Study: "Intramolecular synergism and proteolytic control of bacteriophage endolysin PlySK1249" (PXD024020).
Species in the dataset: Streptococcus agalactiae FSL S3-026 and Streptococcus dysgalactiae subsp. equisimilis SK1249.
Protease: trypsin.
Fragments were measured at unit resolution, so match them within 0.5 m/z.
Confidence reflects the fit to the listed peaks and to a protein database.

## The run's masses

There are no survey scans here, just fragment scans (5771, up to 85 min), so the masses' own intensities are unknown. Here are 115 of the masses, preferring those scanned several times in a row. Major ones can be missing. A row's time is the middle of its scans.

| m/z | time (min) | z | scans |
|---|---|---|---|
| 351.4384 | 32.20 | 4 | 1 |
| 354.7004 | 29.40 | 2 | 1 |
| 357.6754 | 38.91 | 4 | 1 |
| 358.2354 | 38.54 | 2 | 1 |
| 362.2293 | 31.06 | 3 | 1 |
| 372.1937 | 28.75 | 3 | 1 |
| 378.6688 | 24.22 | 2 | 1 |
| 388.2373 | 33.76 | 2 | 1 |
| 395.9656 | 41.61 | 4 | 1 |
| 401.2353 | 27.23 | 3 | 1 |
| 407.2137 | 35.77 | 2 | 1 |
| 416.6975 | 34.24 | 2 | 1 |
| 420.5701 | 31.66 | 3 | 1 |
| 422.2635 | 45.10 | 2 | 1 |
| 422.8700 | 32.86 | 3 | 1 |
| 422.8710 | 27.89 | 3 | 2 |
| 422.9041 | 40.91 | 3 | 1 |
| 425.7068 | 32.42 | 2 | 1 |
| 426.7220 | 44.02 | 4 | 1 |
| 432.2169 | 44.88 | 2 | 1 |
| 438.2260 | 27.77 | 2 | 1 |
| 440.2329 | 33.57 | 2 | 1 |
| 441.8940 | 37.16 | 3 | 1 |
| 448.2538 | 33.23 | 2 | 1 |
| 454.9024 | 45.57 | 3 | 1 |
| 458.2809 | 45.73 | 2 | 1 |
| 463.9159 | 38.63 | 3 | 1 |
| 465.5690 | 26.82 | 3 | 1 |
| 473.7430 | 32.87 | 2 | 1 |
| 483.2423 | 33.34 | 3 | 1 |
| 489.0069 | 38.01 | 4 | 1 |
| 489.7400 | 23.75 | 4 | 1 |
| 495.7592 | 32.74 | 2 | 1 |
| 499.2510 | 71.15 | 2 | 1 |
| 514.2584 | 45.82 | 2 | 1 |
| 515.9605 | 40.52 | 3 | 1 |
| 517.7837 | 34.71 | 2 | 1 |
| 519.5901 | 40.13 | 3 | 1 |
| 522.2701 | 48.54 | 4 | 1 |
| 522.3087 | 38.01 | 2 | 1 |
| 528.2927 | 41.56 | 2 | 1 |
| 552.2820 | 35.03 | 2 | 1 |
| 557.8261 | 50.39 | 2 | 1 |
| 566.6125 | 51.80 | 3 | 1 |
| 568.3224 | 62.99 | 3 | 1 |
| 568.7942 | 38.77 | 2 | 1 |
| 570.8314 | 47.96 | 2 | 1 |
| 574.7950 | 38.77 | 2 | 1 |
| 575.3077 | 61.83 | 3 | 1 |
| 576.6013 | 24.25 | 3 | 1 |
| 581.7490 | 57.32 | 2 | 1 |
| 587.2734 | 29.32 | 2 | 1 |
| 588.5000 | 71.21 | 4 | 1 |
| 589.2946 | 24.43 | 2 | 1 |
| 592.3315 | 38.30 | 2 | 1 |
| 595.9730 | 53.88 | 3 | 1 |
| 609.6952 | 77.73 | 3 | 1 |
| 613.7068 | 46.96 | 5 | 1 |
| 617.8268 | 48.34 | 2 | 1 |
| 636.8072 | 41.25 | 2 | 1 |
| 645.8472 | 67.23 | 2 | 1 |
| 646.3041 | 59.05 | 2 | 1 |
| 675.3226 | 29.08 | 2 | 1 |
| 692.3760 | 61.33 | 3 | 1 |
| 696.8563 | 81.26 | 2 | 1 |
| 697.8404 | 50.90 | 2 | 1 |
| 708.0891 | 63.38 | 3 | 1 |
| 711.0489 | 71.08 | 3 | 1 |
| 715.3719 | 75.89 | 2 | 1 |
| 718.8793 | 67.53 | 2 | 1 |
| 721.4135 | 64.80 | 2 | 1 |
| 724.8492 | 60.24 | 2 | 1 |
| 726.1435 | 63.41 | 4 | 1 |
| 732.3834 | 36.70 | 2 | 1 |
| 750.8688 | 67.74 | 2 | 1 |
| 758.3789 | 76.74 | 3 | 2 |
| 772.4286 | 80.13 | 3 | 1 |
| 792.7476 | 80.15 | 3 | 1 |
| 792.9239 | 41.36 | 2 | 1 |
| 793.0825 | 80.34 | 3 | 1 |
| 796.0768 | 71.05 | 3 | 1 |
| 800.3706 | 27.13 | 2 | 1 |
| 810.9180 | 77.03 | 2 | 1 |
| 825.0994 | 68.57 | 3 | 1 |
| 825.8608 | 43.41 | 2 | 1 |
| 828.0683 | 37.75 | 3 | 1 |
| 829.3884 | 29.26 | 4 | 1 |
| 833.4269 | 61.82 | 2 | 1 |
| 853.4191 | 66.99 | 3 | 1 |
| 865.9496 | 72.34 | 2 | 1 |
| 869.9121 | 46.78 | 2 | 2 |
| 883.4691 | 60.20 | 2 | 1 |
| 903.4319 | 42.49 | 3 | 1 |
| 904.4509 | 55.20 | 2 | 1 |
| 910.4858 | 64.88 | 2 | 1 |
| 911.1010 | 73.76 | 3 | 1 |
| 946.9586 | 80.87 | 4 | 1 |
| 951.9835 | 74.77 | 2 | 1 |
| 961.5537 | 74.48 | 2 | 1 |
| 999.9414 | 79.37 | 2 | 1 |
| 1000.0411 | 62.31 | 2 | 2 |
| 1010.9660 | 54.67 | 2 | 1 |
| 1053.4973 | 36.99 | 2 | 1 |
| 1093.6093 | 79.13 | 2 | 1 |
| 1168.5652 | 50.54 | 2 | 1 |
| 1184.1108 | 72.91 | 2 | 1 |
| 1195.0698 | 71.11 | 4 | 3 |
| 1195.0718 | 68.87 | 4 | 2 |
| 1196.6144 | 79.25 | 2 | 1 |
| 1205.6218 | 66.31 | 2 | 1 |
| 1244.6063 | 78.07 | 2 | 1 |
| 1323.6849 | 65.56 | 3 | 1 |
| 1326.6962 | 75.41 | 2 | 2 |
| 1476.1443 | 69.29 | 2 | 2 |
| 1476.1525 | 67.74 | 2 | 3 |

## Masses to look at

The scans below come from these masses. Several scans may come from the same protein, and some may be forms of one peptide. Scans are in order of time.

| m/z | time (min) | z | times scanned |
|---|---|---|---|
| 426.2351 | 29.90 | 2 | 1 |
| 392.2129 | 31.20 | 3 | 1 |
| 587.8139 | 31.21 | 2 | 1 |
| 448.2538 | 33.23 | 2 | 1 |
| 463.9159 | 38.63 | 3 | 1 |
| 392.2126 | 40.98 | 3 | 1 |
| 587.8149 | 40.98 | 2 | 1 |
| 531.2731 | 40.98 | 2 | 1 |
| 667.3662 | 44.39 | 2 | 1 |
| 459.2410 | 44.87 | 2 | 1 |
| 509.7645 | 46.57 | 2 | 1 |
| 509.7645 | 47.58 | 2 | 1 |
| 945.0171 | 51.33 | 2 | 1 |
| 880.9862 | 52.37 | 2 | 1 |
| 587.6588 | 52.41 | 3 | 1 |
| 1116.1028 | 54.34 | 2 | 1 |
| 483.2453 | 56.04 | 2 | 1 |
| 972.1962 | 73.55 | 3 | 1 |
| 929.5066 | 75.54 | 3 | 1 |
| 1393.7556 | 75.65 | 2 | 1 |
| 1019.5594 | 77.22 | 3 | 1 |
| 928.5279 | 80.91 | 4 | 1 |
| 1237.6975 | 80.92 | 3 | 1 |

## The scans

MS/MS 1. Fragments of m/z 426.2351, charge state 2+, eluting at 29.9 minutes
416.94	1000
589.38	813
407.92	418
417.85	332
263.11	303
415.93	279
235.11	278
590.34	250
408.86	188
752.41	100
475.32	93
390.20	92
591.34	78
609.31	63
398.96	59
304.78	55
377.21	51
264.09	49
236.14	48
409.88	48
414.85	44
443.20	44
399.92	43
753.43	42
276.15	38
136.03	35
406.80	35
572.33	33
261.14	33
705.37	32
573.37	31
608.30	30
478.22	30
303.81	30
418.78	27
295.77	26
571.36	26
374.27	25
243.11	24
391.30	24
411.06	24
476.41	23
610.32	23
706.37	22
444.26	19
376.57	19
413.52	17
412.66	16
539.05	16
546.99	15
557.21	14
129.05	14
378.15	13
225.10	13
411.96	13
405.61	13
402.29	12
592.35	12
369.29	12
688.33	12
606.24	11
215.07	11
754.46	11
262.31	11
Interpreted peaks: 261.14 is y2 +NK | 374.27 is y3 +L | 475.32 is y4 +T | 589.38 is y5 +N | 752.41 is y6 +Y | 263.11 is b2 +VY | 377.21 is b3 +N | 478.22 is b4 +T | 591.34 is b5 +L | 705.37 is b6 +N | 243.11 is y2-18 | 571.36 is y5-18 | 572.33 is y5-17 | 235.11 is a2 | 416.94 is precursor-18^2 | 136.03 is Y immonium | 378.15 is b3+i | 476.41 is y4+i | 590.34 is y5+i | 592.35 is b5+i | 753.43 is y6+i
Call: VYNTLNK, probability 99%

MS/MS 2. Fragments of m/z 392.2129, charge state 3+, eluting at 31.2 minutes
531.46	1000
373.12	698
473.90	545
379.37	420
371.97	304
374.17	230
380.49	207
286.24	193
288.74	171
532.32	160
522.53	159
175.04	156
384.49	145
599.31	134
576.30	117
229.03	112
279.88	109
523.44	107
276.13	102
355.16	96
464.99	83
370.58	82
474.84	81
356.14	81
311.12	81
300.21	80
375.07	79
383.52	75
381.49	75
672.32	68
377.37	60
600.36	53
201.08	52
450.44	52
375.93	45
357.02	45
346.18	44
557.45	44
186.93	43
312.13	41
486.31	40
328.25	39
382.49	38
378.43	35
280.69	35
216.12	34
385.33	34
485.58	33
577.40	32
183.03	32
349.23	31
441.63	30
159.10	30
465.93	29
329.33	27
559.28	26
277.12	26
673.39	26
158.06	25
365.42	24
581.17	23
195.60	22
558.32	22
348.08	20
Interpreted peaks: 175.04 is y1 +R | 276.13 is y2 +T | 576.30 is y4 +WN | 288.74 is y4^2 | 473.90 is y7^2 +KEI | 531.46 is y8^2 +D | 229.03 is b2 +LD | 486.31 is b4 +KE | 599.31 is b5 +I | 158.06 is y1-17 | 373.12 is y3-17 | 201.08 is a2 | 159.10 is W immonium | 374.17 is y3-17+i | 577.40 is y4+i | 600.36 is b5+i
Call: LDKEIWNTR, probability 99%

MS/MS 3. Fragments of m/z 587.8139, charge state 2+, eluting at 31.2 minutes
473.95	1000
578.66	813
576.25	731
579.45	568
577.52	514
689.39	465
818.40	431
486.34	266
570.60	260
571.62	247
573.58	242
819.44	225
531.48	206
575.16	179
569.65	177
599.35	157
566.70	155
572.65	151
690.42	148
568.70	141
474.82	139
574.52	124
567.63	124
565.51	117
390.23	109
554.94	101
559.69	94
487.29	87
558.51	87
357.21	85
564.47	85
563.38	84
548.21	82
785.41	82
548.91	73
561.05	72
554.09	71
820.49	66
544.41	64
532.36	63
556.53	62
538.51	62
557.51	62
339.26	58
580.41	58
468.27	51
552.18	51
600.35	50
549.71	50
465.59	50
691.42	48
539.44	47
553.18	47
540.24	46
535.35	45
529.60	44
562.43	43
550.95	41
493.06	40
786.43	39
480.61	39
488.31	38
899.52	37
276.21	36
The same neutral mass as scan 2, at another charge and at about the same time. The peaks in common include that scan's b4, b5, y2, y4, y7^2 and y8^2.
Interpreted peaks: 276.21 is y2 +TR | 390.23 is y3 +N | 576.25 is y4 +W | 689.39 is y5 +I | 818.40 is y6 +E | 473.95 is y7^2 +K | 531.48 is y8^2 +D | 357.21 is b3 +LDK | 486.34 is b4 +E | 599.35 is b5 +I | 785.41 is b6 +W | 899.52 is b7 +N | 339.26 is b3-18 | 468.27 is b4-18 | 578.66 is precursor-18^2 | 487.29 is b4+i | 600.35 is b5+i | 690.42 is y5+i | 786.43 is b6+i | 819.44 is y6+i
Call: LDKEIWNTR, probability 99%

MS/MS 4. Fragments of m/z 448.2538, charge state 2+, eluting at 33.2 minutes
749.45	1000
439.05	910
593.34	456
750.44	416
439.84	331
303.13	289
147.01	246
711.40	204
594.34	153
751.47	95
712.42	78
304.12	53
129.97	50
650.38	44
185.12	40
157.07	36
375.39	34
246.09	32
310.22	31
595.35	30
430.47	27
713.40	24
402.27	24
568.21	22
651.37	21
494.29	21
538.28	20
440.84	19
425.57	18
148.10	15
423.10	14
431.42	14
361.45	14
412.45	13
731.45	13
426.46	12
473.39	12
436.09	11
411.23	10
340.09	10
Interpreted peaks: 147.01 is y1 +Q | 246.09 is y2 +V | 303.13 is y3 +G | 402.27 is y4 +V | 711.40 is y7 +THA | 185.12 is b2 +AI | 494.29 is b5 +THA | 593.34 is b6 +V | 650.38 is b7 +G | 749.45 is b8 +V | 129.97 is y1-17 | 731.45 is b8-18 | 157.07 is a2 | 439.05 is precursor-18^2 | 594.34 is b6+i | 651.37 is b7+i | 712.42 is y7+i | 750.44 is b8+i
Call: AITHAVGVQ, probability 99%

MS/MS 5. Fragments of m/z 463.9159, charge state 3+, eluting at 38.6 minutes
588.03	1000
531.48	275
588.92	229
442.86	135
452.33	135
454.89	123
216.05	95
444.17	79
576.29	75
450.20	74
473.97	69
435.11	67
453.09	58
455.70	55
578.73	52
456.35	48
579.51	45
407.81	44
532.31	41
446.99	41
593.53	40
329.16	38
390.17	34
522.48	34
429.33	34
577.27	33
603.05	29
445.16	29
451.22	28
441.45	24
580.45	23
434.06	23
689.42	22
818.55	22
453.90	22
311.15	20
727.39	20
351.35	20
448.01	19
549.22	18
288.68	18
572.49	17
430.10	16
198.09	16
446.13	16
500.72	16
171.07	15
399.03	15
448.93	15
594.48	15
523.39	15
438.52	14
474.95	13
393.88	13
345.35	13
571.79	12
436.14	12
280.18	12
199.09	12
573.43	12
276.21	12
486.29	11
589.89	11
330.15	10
Against scan 2, this peptide measures about 215.11 Da heavier. The peaks in common include that scan's y4 and y8^2. Moved by the same mass: that scan's b2 to 444.17 (b4 here), y1 to 390.17 (y3 here).
Interpreted peaks: 390.17 is y3 +NTR | 576.29 is y4 +W | 689.42 is y5 +I | 531.48 is y8^2 +DKE | 588.03 is y9^2 +L | 216.05 is b2 +SK | 329.16 is b3 +L | 444.17 is b4 +D | 407.81 is b7^2 +KEI | 311.15 is b3-18 | 445.16 is b4+i | 577.27 is y4+i
Call: SKLDKEIWNTR, probability 90%

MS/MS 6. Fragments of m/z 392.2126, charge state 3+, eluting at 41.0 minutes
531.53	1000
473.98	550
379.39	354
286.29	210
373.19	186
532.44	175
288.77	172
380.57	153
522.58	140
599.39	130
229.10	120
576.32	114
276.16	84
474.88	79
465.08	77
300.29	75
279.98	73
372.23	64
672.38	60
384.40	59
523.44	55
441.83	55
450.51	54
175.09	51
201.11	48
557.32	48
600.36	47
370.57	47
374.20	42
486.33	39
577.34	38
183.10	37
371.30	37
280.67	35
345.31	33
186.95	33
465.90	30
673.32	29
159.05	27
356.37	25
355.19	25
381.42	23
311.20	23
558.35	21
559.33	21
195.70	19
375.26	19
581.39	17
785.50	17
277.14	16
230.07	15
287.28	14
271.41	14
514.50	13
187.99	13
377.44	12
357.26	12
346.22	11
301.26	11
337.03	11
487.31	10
The same precursor as scan 2, but 10 min later. Recurring here: scan 2's b4, b5, y1, y2, y4, y4^2, y7^2 and y8^2.
Interpreted peaks: 175.09 is y1 +R | 276.16 is y2 +T | 576.32 is y4 +WN | 288.77 is y4^2 | 345.31 is y5^2 +I | 473.98 is y7^2 +KE | 531.53 is y8^2 +D | 229.10 is b2 +LD | 486.33 is b4 +KE | 599.39 is b5 +I | 300.29 is b5^2 | 372.23 is y3-18 | 373.19 is y3-17 | 672.38 is y5-17 | 201.11 is a2 | 159.05 is W immonium | 374.20 is y3-17+i | 487.31 is b4+i | 577.34 is y4+i | 600.36 is b5+i | 673.32 is y5-17+i
Call: LDKEIWNTR, probability 99%

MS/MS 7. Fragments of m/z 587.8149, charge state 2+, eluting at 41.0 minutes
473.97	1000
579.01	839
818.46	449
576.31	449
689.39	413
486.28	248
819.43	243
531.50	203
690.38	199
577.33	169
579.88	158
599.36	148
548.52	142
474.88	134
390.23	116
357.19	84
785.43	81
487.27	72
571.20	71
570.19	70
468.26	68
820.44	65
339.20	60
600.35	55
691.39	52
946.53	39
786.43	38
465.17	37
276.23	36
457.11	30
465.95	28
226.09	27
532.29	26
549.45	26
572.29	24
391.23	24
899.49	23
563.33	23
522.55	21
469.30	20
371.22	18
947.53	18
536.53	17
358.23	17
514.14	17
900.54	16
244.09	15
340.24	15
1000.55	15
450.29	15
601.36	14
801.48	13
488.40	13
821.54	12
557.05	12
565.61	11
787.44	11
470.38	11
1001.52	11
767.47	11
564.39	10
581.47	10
The same neutral mass as scan 6, in a different charge state and at about the same time. Shared peaks include scan 6's b4, b5, y2, y4, y7^2 and y8^2.
Interpreted peaks: 276.23 is y2 +TR | 390.23 is y3 +N | 576.31 is y4 +W | 689.39 is y5 +I | 818.46 is y6 +E | 946.53 is y7 +K | 473.97 is y7^2 | 531.50 is y8^2 +D | 357.19 is b3 +LDK | 486.28 is b4 +E | 599.36 is b5 +I | 785.43 is b6 +W | 899.49 is b7 +N | 1000.55 is b8 +T | 339.20 is b3-18 | 468.26 is b4-18 | 579.01 is precursor-18^2 | 358.23 is b3+i | 391.23 is y3+i | 487.27 is b4+i | 577.33 is y4+i | 600.35 is b5+i | 690.38 is y5+i | 786.43 is b6+i | 819.43 is y6+i | 900.54 is b7+i | 947.53 is y7+i | 1001.52 is b8+i
Call: LDKEIWNTR, probability 99%

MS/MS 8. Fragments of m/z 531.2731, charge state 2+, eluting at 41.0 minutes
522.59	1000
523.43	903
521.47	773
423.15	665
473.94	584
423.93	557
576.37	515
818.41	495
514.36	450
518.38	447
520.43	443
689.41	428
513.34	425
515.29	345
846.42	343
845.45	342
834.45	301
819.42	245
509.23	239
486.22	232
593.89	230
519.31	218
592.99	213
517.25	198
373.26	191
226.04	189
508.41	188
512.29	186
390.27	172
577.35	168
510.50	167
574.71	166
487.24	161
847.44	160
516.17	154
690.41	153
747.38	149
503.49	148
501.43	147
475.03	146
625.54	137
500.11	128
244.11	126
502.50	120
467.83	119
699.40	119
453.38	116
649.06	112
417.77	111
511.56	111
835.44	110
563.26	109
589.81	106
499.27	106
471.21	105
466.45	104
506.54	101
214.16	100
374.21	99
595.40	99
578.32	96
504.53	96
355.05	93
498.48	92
Relative to scan 3, the neutral mass is about 113.08 Da lighter. The peaks in common include that scan's y3, y4, y5, y6 and y7^2. Moved by the same mass: that scan's b3 to 244.11 (b2 here), b4 to 373.26 (b3 here), b5 to 486.22 (b4 here).
Interpreted peaks: 390.27 is y3 +NTR | 576.37 is y4 +W | 689.41 is y5 +I | 818.41 is y6 +E | 473.94 is y7^2 +K | 244.11 is b2 +DK | 373.26 is b3 +E | 486.22 is b4 +I | 226.04 is b2-18 | 355.05 is b3-18 | 522.59 is precursor-18^2 | 577.35 is y4+i | 690.41 is y5+i | 819.42 is y6+i
Call: DKEIWNTR, probability 99%

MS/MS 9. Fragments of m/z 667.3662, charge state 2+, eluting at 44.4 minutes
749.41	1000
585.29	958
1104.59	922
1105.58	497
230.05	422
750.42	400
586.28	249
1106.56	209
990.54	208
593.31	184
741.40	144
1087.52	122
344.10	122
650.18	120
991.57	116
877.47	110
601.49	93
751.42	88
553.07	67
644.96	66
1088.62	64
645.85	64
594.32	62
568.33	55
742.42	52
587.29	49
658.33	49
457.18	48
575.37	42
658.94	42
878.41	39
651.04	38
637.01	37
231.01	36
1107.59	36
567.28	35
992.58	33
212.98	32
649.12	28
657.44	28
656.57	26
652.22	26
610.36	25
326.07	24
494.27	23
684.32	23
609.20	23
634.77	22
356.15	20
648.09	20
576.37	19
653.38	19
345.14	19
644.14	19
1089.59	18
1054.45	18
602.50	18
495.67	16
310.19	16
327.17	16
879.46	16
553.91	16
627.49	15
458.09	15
Compared with scan 4, this peptide measures about 438.22 Da heavier. Shared peaks include that scan's b5, b6 and b8. Moved by the same mass: that scan's y1 to 585.29 (y5 here), y2 to 684.32 (y6 here), y3 to 741.40 (y7 here).
Interpreted peaks: 230.05 is y2 +PN | 344.10 is y3 +N | 457.18 is y4 +L | 585.29 is y5 +Q | 684.32 is y6 +V | 741.40 is y7 +G | 494.27 is b5 | 593.31 is b6 +V | 749.41 is b8 +GV | 877.47 is b9 +Q | 990.54 is b10 +L | 1104.59 is b11 +N | 601.49 is b12^2 +P | 212.98 is y2-17 | 326.07 is y3-18 | 567.28 is y5-18 | 568.33 is y5-17 | 1087.52 is b11-17 | 658.33 is precursor-18^2 | 458.09 is y4+i | 586.28 is y5+i | 594.32 is b6+i | 742.42 is y7+i | 750.42 is b8+i | 878.41 is b9+i | 991.57 is b10+i | 1088.62 is b11-17+i | 1105.58 is b11+i
Call: AITHAVGVQLNPN, probability 99%

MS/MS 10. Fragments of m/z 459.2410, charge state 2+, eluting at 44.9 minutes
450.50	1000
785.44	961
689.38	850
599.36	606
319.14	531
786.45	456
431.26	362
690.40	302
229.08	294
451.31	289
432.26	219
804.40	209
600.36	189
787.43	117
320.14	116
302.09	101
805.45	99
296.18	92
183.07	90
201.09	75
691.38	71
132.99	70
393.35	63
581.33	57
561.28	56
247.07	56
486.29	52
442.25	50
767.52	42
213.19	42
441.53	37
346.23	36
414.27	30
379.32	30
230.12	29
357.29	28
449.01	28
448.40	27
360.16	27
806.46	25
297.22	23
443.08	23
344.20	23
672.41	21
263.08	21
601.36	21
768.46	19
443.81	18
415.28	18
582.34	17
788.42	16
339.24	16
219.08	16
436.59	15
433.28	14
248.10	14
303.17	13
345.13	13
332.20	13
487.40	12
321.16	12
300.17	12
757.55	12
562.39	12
Relative to scan 3, the neutral mass is about 257.15 Da lighter. Recurring here: that scan's b3, b4, b5 and b6. Shifted by that mass: scan 3's y3 to 132.99 (y1 here), y4 to 319.14 (y2 here), y5 to 432.26 (y3 here), y6 to 561.28 (y4 here).
Interpreted peaks: 132.99 is y1 +N | 319.14 is y2 +W | 432.26 is y3 +I | 561.28 is y4 +E | 689.38 is y5 +K | 804.40 is y6 +D | 229.08 is b2 +LD | 357.29 is b3 +K | 486.29 is b4 +E | 599.36 is b5 +I | 785.44 is b6 +W | 302.09 is y2-17 | 414.27 is y3-18 | 672.41 is y5-17 | 581.33 is b5-18 | 767.52 is b6-18 | 201.09 is a2 | 450.50 is precursor-18^2 | 433.28 is y3+i | 487.40 is b4+i | 562.39 is y4+i | 600.36 is b5+i | 690.40 is y5+i | 786.45 is b6+i | 805.45 is y6+i
Call: LDKEIWN, probability 99%

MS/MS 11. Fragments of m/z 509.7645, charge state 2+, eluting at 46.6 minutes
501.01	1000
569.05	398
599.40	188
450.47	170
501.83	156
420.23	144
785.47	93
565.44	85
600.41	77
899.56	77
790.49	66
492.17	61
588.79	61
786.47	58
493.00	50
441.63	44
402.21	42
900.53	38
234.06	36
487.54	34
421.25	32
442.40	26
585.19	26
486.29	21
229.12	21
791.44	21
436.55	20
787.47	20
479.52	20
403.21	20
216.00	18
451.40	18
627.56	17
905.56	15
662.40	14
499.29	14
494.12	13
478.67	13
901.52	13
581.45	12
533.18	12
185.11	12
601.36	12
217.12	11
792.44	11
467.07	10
Compared with scan 10, this peptide measures about 101.05 Da heavier. Recurring here: scan 10's b2, b4, b5 and b6. Shifted by that mass: scan 10's y1 to 234.06 (y2 here), y2 to 420.23 (y3 here), y5 to 790.49 (y6 here).
Interpreted peaks: 234.06 is y2 +NT | 420.23 is y3 +W | 790.49 is y6 +KEI | 229.12 is b2 +LD | 486.29 is b4 +KE | 599.40 is b5 +I | 785.47 is b6 +W | 899.56 is b7 +N | 450.47 is b7^2 | 402.21 is y3-18 | 501.01 is precursor-18^2 | 421.25 is y3+i | 600.41 is b5+i | 786.47 is b6+i | 791.44 is y6+i | 900.53 is b7+i
Call: LDKEIWNT, probability 99%

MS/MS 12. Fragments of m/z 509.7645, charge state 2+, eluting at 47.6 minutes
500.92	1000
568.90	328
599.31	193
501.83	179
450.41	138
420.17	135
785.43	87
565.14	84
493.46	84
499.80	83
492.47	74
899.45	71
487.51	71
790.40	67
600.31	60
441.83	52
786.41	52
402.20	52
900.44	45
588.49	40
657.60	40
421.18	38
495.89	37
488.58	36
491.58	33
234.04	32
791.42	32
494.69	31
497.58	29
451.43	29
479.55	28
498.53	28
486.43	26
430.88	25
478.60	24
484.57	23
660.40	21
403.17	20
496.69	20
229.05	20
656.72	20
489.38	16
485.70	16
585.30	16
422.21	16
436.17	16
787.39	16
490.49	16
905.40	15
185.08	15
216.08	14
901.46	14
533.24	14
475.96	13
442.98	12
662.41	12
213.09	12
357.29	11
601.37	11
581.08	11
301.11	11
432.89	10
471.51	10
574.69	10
The same precursor as scan 11. Shared peaks include scan 11's b5, b6, b7, b7^2, y2, y3 and y6.
Interpreted peaks: 234.04 is y2 +NT | 420.17 is y3 +W | 790.40 is y6 +KEI | 599.31 is b5 | 785.43 is b6 +W | 899.45 is b7 +N | 450.41 is b7^2 | 402.20 is y3-18 | 500.92 is precursor-18^2 | 421.18 is y3+i | 600.31 is b5+i | 786.41 is b6+i | 791.42 is y6+i | 900.44 is b7+i
Call: LDKEIWNT, probability 99%

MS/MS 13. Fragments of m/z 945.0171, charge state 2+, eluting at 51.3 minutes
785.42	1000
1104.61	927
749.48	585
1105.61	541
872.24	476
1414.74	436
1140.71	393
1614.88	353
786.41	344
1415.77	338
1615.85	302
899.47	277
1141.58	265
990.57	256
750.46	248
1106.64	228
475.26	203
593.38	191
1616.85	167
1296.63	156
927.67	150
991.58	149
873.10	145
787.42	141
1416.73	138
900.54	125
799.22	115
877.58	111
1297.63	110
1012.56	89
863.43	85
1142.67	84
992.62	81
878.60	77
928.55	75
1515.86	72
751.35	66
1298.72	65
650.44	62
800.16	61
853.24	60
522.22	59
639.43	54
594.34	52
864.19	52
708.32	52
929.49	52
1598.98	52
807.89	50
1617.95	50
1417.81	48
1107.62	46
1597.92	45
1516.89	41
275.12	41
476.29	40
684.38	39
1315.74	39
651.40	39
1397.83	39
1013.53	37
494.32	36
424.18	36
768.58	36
Against scan 9, the neutral mass is about 555.30 Da heavier. The peaks in common include scan 9's b5, b6, b8, b9, b10 and b11. Shifted by that mass: that scan's y2 to 785.42 (y7 here), y3 to 899.47 (y8 here), y4 to 1012.56 (y9 here), y5 to 1140.71 (y10 here), y7 to 1296.63 (y12 here).
Interpreted peaks: 275.12 is y2 +QQ | 475.26 is y4 +TV | 785.42 is y7 +PNV | 899.47 is y8 +N | 1012.56 is y9 +L | 1140.71 is y10 +Q | 1296.63 is y12 +GV | 853.24 is y16^2 | 494.32 is b5 | 593.38 is b6 +V | 650.44 is b7 +G | 749.48 is b8 +V | 877.58 is b9 +Q | 990.57 is b10 +L | 1104.61 is b11 +N | 1315.74 is b13 +PN | 1414.74 is b14 +V | 1515.86 is b15 +T | 1614.88 is b16 +V | 872.24 is b17^2 +Q | 1397.83 is b14-17 | 1597.92 is b16-17 | 594.34 is b6+i | 750.46 is b8+i | 786.41 is y7+i | 878.60 is b9+i | 900.54 is y8+i | 991.58 is b10+i | 1013.53 is y9+i | 1105.61 is b11+i | 1141.58 is y10+i | 1297.63 is y12+i | 1415.77 is b14+i | 1516.89 is b15+i | 1598.98 is b16-17+i | 1615.85 is b16+i
Call: AITHAVGVQLNPNVTVQQ, probability 99%

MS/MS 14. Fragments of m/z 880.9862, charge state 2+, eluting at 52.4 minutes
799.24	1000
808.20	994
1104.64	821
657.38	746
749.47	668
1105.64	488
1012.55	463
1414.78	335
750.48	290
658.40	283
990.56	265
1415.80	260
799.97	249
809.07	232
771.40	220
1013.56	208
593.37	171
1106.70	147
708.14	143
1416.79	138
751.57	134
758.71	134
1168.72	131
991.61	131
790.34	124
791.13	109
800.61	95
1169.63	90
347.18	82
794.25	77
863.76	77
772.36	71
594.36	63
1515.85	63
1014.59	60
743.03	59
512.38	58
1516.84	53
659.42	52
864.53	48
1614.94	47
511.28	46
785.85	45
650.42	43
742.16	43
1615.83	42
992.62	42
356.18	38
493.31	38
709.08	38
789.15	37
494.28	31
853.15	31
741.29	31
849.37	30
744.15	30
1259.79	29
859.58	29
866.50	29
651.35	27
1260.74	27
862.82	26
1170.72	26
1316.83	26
Compared with scan 13, the neutral mass is about 128.06 Da lighter. The peaks in common include scan 13's b6, b7, b8, b10, b11, b14, b15 and b16. Shifted by that mass, divided by the ion's charge: that scan's b17^2 to 808.20 (b16^2 here), y4 to 347.18 (y3 here), y7 to 657.38 (y6 here), y8 to 771.40 (y7 here), y10 to 1012.55 (y9 here).
Interpreted peaks: 347.18 is y3 +TVQ | 657.38 is y6 +PNV | 771.40 is y7 +N | 1012.55 is y9 +QL | 1168.72 is y11 +GV | 789.15 is y15^2 | 494.28 is b5 | 593.37 is b6 +V | 650.42 is b7 +G | 749.47 is b8 +V | 990.56 is b10 +QL | 1104.64 is b11 +N | 1414.78 is b14 +PNV | 708.14 is b14^2 | 1515.85 is b15 +T | 758.71 is b15^2 | 1614.94 is b16 +V | 808.20 is b16^2 | 866.50 is y8-18 | 859.58 is b9-18 | 594.36 is b6+i | 658.40 is y6+i | 750.48 is b8+i | 772.36 is y7+i | 991.61 is b10+i | 1013.56 is y9+i | 1105.64 is b11+i | 1169.63 is y11+i | 1415.80 is b14+i | 1516.84 is b15+i | 1615.83 is b16+i
Call: AITHAVGVQLNPNVTVQ, probability 99%

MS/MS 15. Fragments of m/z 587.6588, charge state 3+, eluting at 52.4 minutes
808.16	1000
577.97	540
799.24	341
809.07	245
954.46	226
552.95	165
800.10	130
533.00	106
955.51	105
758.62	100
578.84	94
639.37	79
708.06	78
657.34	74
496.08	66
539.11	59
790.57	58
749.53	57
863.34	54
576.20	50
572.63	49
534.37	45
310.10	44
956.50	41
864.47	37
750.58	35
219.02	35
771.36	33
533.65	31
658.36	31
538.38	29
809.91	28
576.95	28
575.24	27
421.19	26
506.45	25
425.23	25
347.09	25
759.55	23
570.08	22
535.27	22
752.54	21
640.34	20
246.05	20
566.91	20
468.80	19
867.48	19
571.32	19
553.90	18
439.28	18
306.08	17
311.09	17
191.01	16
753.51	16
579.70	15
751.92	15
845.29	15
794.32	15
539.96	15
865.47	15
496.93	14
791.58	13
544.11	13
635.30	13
The same neutral mass as scan 14, at another charge and at about the same time. Shared peaks include scan 14's b14^2, b15^2, b16^2, y3, y6 and y7.
Interpreted peaks: 347.09 is y3 +TVQ | 657.34 is y6 +PNV | 771.36 is y7 +N | 496.08 is b10^2 | 552.95 is b11^2 +N | 708.06 is b14^2 +PNV | 758.62 is b15^2 +T | 808.16 is b16^2 +V | 639.37 is y6-18 | 575.24 is b6-18 | 799.24 is b16-18^2
Call: AITHAVGVQLNPNVTVQ, probability 99%

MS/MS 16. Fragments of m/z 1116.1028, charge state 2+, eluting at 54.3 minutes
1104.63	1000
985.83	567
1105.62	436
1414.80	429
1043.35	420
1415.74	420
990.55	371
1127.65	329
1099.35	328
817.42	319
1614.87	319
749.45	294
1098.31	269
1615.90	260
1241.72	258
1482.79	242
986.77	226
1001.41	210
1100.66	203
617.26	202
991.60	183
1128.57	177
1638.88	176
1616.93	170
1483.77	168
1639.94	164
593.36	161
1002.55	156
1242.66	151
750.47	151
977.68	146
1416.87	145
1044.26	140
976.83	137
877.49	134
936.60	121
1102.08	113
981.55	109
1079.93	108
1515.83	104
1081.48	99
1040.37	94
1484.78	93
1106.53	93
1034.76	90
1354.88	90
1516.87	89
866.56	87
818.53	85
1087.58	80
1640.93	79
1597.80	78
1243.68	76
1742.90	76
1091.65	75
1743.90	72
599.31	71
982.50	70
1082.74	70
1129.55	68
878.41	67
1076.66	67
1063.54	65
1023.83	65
Compared with scan 13, the neutral mass is about 342.17 Da heavier. The peaks in common include scan 13's b6, b8, b9, b10, b11, b14, b15 and b16. Moved by the same mass, divided by the ion's charge: scan 13's b17^2 to 1043.35 (b20^2 here), y2 to 617.26 (y5 here), y4 to 817.42 (y7 here), y7 to 1127.65 (y10 here), y8 to 1241.72 (y11 here).
Interpreted peaks: 617.26 is y5 | 817.42 is y7 +TV | 1127.65 is y10 +PNV | 1241.72 is y11 +N | 1482.79 is y13 +QL | 1638.88 is y15 +GV | 593.36 is b6 | 749.45 is b8 +GV | 877.49 is b9 +Q | 990.55 is b10 +L | 1104.63 is b11 +N | 1414.80 is b14 +PNV | 1515.83 is b15 +T | 1614.87 is b16 +V | 1742.90 is b17 +Q | 985.83 is b19^2 +QV | 1043.35 is b20^2 +D | 599.31 is y5-18 | 1087.58 is b11-17 | 1597.80 is b16-17 | 1076.66 is a11 | 750.47 is b8+i | 818.53 is y7+i | 878.41 is b9+i | 991.60 is b10+i | 1105.62 is b11+i | 1128.57 is y10+i | 1242.66 is y11+i | 1415.74 is b14+i | 1483.77 is y13+i | 1516.87 is b15+i | 1615.90 is b16+i | 1639.94 is y15+i | 1743.90 is b17+i
Call: AITHAVGVQLNPNVTVQQVDQ, probability 90%

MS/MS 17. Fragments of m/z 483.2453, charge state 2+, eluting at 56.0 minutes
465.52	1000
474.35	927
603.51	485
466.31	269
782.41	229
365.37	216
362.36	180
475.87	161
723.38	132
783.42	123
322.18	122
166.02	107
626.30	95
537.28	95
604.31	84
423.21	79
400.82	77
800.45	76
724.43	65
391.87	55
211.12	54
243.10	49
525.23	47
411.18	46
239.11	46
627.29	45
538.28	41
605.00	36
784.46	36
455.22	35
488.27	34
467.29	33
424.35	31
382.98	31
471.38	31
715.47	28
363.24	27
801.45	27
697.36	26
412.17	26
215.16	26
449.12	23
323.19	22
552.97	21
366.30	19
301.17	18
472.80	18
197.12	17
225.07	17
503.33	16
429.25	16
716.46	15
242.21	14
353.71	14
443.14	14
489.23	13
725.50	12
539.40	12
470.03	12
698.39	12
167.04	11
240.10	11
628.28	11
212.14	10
Interpreted peaks: 166.02 is y1 +F | 322.18 is y2 +R | 423.21 is y3 +T | 537.28 is y4 +N | 723.38 is y5 +W | 362.36 is y5^2 | 243.10 is b2 +EI | 800.45 is b6 | 411.18 is b3-18 | 525.23 is b4-18 | 626.30 is b5-18 | 782.41 is b6-18 | 215.16 is a2 | 474.35 is precursor-18^2 | 424.35 is y3+i | 538.28 is y4+i | 724.43 is y5+i | 801.45 is b6+i
Call: EIWNTRF, probability 99%

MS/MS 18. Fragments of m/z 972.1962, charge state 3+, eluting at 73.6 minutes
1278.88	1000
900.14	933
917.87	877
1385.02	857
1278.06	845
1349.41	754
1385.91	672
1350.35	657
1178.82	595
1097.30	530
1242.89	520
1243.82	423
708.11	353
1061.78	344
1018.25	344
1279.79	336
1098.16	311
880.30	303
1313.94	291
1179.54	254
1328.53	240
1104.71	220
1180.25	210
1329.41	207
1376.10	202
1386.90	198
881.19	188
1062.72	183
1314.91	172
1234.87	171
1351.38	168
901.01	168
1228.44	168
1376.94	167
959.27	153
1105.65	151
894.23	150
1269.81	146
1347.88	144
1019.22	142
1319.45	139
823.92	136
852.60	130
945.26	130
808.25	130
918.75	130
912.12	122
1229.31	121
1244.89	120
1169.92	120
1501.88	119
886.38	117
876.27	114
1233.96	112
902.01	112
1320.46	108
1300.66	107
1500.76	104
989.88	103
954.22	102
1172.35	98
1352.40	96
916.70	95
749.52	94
Relative to scan 16, this peptide measures about 683.38 Da heavier. The peaks in common include that scan's b11. Moved by the same mass, divided by the ion's charge: scan 16's b20^2 to 1385.02 (b26^2 here), y5 to 1300.66 (y11 here), y7 to 1500.76 (y13 here).
Interpreted peaks: 1300.66 is y11 | 1500.76 is y13 +TV | 1104.71 is b11 | 708.11 is b14^2 +PNV | 808.25 is b16^2 +TV | 1228.44 is b23^2 | 1278.06 is b24^2 +V | 1328.53 is b25^2 +T | 1385.02 is b26^2 +L | 749.52 is b8 or b15-18^2 | 1105.65 is b11+i | 1501.88 is y13+i
Call: AITHAVGVQLNPNVTVQQVDQEIVTLQ, probability 80%

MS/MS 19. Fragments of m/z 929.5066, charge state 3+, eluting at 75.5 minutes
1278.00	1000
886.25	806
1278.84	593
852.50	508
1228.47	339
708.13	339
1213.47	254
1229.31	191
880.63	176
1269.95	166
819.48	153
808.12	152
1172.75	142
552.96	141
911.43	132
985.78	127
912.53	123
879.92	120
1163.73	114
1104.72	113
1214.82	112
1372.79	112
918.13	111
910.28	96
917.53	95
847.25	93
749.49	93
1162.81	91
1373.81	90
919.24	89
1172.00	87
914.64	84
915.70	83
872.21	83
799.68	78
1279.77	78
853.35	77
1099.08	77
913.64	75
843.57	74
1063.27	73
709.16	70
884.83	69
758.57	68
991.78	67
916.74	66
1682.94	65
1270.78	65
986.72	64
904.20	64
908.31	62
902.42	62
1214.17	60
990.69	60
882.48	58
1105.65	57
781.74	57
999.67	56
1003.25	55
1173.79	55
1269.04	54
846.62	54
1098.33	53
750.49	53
Relative to scan 16, this peptide measures about 555.31 Da heavier. Recurring here: scan 16's b8, b10, b11 and b19^2. Shifted by that mass: scan 16's y5 to 1172.75 (y10 here), y7 to 1372.79 (y12 here), y10 to 1682.94 (y15 here).
Interpreted peaks: 1172.75 is y10 | 1372.79 is y12 +TV | 1682.94 is y15 +PNV | 749.49 is b8 | 990.69 is b10 +QL | 1104.72 is b11 +N | 552.96 is b11^2 | 708.13 is b14^2 +PNV | 758.57 is b15^2 +T | 808.12 is b16^2 +V | 872.21 is b17^2 +Q | 985.78 is b19^2 +QV | 1172.00 is b22^2 +DQE | 1228.47 is b23^2 +I | 1278.00 is b24^2 +V | 1162.81 is b22-18^2 | 750.49 is b8+i | 1105.65 is b11+i | 1173.79 is y10+i | 1373.81 is y12+i
Call: AITHAVGVQLNPNVTVQQVDQEIVTL, probability 90%

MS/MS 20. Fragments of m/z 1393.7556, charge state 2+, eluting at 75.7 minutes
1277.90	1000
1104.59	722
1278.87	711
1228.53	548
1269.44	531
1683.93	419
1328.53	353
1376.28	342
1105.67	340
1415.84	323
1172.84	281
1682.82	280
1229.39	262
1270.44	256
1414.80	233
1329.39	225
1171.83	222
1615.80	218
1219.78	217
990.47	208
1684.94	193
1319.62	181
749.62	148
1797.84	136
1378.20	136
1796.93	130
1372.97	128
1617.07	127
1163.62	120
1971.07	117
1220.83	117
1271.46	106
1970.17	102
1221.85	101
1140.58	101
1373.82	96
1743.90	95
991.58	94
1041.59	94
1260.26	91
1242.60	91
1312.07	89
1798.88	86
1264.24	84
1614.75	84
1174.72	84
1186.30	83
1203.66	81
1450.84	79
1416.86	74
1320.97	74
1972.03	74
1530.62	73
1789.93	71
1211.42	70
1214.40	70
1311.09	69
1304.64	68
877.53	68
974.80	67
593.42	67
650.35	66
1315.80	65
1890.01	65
Same neutral mass as scan 19, in a different charge state and at about the same time. Shared peaks include scan 19's b10, b11, b22^2, b23^2, b24^2, y10, y12 and y15.
Interpreted peaks: 1172.84 is y10 | 1372.97 is y12 +TV | 1682.82 is y15 +PNV | 1796.93 is y16 +N | 593.42 is b6 | 650.35 is b7 +G | 749.62 is b8 +V | 877.53 is b9 +Q | 990.47 is b10 +L | 1104.59 is b11 +N | 1315.80 is b13 +PN | 1414.80 is b14 +V | 1614.75 is b16 +TV | 1970.17 is b19 +QQV | 1171.83 is b22^2 +DQE | 1228.53 is b23^2 +I | 1277.90 is b24^2 +V | 1328.53 is b25^2 +T | 991.58 is b10+i | 1105.67 is b11+i | 1373.82 is y12+i | 1797.84 is y16+i | 1971.07 is b19+i
Call: AITHAVGVQLNPNVTVQQVDQEIVTL, probability 99%

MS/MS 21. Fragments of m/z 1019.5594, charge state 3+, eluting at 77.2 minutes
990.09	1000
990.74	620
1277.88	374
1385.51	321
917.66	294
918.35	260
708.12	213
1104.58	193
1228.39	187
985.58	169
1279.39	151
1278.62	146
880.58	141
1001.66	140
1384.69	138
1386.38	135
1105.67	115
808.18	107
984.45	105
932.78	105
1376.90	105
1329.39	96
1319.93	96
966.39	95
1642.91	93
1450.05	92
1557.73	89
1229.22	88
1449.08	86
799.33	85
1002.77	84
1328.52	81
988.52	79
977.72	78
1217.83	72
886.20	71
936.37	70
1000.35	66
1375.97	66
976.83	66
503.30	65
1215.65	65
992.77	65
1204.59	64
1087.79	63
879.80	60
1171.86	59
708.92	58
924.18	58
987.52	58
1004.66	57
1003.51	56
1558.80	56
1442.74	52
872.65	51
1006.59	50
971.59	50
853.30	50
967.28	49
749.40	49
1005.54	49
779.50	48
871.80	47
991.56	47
Relative to scan 19, this peptide measures about 270.16 Da heavier. The peaks in common include that scan's b10, b11, b14^2, b16^2, b19^2, b22^2, b23^2 and b24^2. Moved by the same mass: that scan's y10 to 1442.74 (y13 here), y12 to 1642.91 (y15 here).
Interpreted peaks: 503.30 is y5 | 1442.74 is y13 | 1642.91 is y15 +TV | 749.40 is b8 | 990.74 is b10 +QL | 1104.58 is b11 +N | 708.12 is b14^2 +PNV | 808.18 is b16^2 +TV | 985.58 is b19^2 +QQV | 1171.86 is b22^2 +DQE | 1228.39 is b23^2 +I | 1277.88 is b24^2 +V | 1328.52 is b25^2 +T | 1384.69 is b26^2 +L | 1449.08 is b27^2 +Q | 799.33 is b16-18^2 or b16-17^2 | 991.56 is b10+i | 1105.67 is b11+i
Call: AITHAVGVQLNPNVTVQQVDQEIVTLQAA, probability 90%

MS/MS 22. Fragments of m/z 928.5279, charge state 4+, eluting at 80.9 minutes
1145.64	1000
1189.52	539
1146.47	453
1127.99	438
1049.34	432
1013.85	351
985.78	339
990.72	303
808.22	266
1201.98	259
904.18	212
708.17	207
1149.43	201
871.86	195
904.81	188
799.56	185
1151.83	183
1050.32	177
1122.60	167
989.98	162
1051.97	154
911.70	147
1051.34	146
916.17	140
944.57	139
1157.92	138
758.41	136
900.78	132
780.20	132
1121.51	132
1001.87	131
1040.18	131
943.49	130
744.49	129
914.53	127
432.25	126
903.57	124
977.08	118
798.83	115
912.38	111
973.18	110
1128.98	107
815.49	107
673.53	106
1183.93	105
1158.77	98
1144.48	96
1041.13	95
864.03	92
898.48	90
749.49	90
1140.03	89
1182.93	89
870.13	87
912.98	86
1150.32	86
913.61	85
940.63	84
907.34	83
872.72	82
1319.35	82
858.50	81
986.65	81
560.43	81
Relative to scan 21, the neutral mass is about 654.43 Da heavier. Recurring here: scan 21's b8, b10, b14^2, b16^2 and b19^2.
Interpreted peaks: 432.25 is y4 | 560.43 is y5 +Q | 673.53 is y6 +L | 744.49 is y7 +A | 815.49 is y8 +A | 943.49 is y9 +Q | 1049.34 is y19^2 | 1149.43 is y21^2 +TV | 749.49 is b8 | 990.72 is b10 +QL | 708.17 is b14^2 | 758.41 is b15^2 +T | 808.22 is b16^2 +V | 985.78 is b19^2 +QQV
Call: AITHAVGVQLNPNVTVQQVDQEIVTLQAALQTALK, probability 90%

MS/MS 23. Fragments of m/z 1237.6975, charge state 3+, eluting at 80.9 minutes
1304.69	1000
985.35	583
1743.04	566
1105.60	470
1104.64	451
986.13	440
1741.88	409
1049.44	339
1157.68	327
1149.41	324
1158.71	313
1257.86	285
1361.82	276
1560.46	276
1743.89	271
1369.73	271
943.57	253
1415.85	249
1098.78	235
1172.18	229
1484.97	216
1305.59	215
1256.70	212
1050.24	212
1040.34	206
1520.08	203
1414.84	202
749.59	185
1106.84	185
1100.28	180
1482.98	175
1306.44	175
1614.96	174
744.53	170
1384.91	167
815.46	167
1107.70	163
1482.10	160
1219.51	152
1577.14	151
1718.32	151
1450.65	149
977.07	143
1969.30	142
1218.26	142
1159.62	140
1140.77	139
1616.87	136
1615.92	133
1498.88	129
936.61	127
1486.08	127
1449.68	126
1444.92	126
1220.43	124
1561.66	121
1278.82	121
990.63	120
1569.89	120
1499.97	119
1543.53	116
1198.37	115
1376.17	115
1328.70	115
The same neutral mass as scan 22, at another charge and at about the same time. The peaks in common include scan 22's b10, y7, y8, y9, y19^2 and y21^2.
Interpreted peaks: 744.53 is y7 | 815.46 is y8 +A | 943.57 is y9 +Q | 1157.68 is y11 +TL | 1256.70 is y12 +V | 1369.73 is y13 +I | 1498.88 is y14 +E | 1741.88 is y16 +DQ | 1049.44 is y19^2 +QQV | 1098.78 is y20^2 +V | 1149.41 is y21^2 +T | 1304.69 is y24^2 +PNV | 1482.10 is y27^2 +QLN | 990.63 is b10 | 1104.64 is b11 +N | 1414.84 is b14 +PNV | 1614.96 is b16 +TV | 1743.04 is b17 +Q | 1328.70 is b25^2 | 1384.91 is b26^2 +L | 1520.08 is b29^2 +QAA | 985.35 is y18^2 or b19^2 | 1499.97 is y14+i | 1615.92 is b16+i | 1743.89 is b17+i
Call: AITHAVGVQLNPNVTVQQVDQEIVTLQAALQTALK, probability 90%

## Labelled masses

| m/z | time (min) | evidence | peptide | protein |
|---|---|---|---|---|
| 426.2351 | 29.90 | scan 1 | VYNTLNK | Protein B (P09879) |
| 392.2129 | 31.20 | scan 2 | LDKEIWNTR | Protein B (P09879) |
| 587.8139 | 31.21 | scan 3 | LDKEIWNTR | Protein B (P09879) |
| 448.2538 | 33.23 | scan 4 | AITHAVGVQ | Protein B (P09879) |
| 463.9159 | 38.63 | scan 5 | SKLDKEIWNTR | Protein B (P09879) |
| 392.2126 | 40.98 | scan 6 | LDKEIWNTR | Protein B (P09879) |
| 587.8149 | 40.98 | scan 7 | LDKEIWNTR | Protein B (P09879) |
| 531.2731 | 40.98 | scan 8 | DKEIWNTR | Protein B (P09879) |
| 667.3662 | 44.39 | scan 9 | AITHAVGVQLNPN | Protein B (P09879) |
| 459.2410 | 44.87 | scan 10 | LDKEIWN | Protein B (P09879) |
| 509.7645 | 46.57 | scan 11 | LDKEIWNT | Protein B (P09879) |
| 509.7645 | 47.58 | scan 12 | LDKEIWNT | Protein B (P09879) |
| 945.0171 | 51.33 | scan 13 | AITHAVGVQLNPNVTVQQ | Protein B (P09879) |
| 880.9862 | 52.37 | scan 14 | AITHAVGVQLNPNVTVQ | Protein B (P09879) |
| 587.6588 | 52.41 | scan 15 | AITHAVGVQLNPNVTVQ | Protein B (P09879) |
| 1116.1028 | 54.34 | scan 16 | AITHAVGVQLNPNVTVQQVDQ | Protein B (P09879) |
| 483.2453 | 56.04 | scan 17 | EIWNTRF | Protein B (P09879) |
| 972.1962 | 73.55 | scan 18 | AITHAVGVQLNPNVTVQQVDQEIVTLQ (uncertain) | Protein B (P09879), if the peptide is right |
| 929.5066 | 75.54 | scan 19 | AITHAVGVQLNPNVTVQQVDQEIVTL | Protein B (P09879) |
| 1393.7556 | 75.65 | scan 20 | AITHAVGVQLNPNVTVQQVDQEIVTL | Protein B (P09879) |
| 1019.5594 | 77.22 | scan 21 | AITHAVGVQLNPNVTVQQVDQEIVTLQAA | Protein B (P09879) |
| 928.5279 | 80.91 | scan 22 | AITHAVGVQLNPNVTVQQVDQEIVTLQAALQTALK | Protein B (P09879) |
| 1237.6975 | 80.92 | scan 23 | AITHAVGVQLNPNVTVQQVDQEIVTLQAALQTALK | Protein B (P09879) |

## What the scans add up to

- Scans 1, 2, 3, 4, 5, 6, 7, 8, 9, 10, 11, 12, 13, 14, 15, 16, 17, 19, 20, 21, 22 and 23: 15 peptides of Protein B (P09879). These scans cover residues 160-171 and 185-226 of its 226 residues. Scan 18 may belong here too.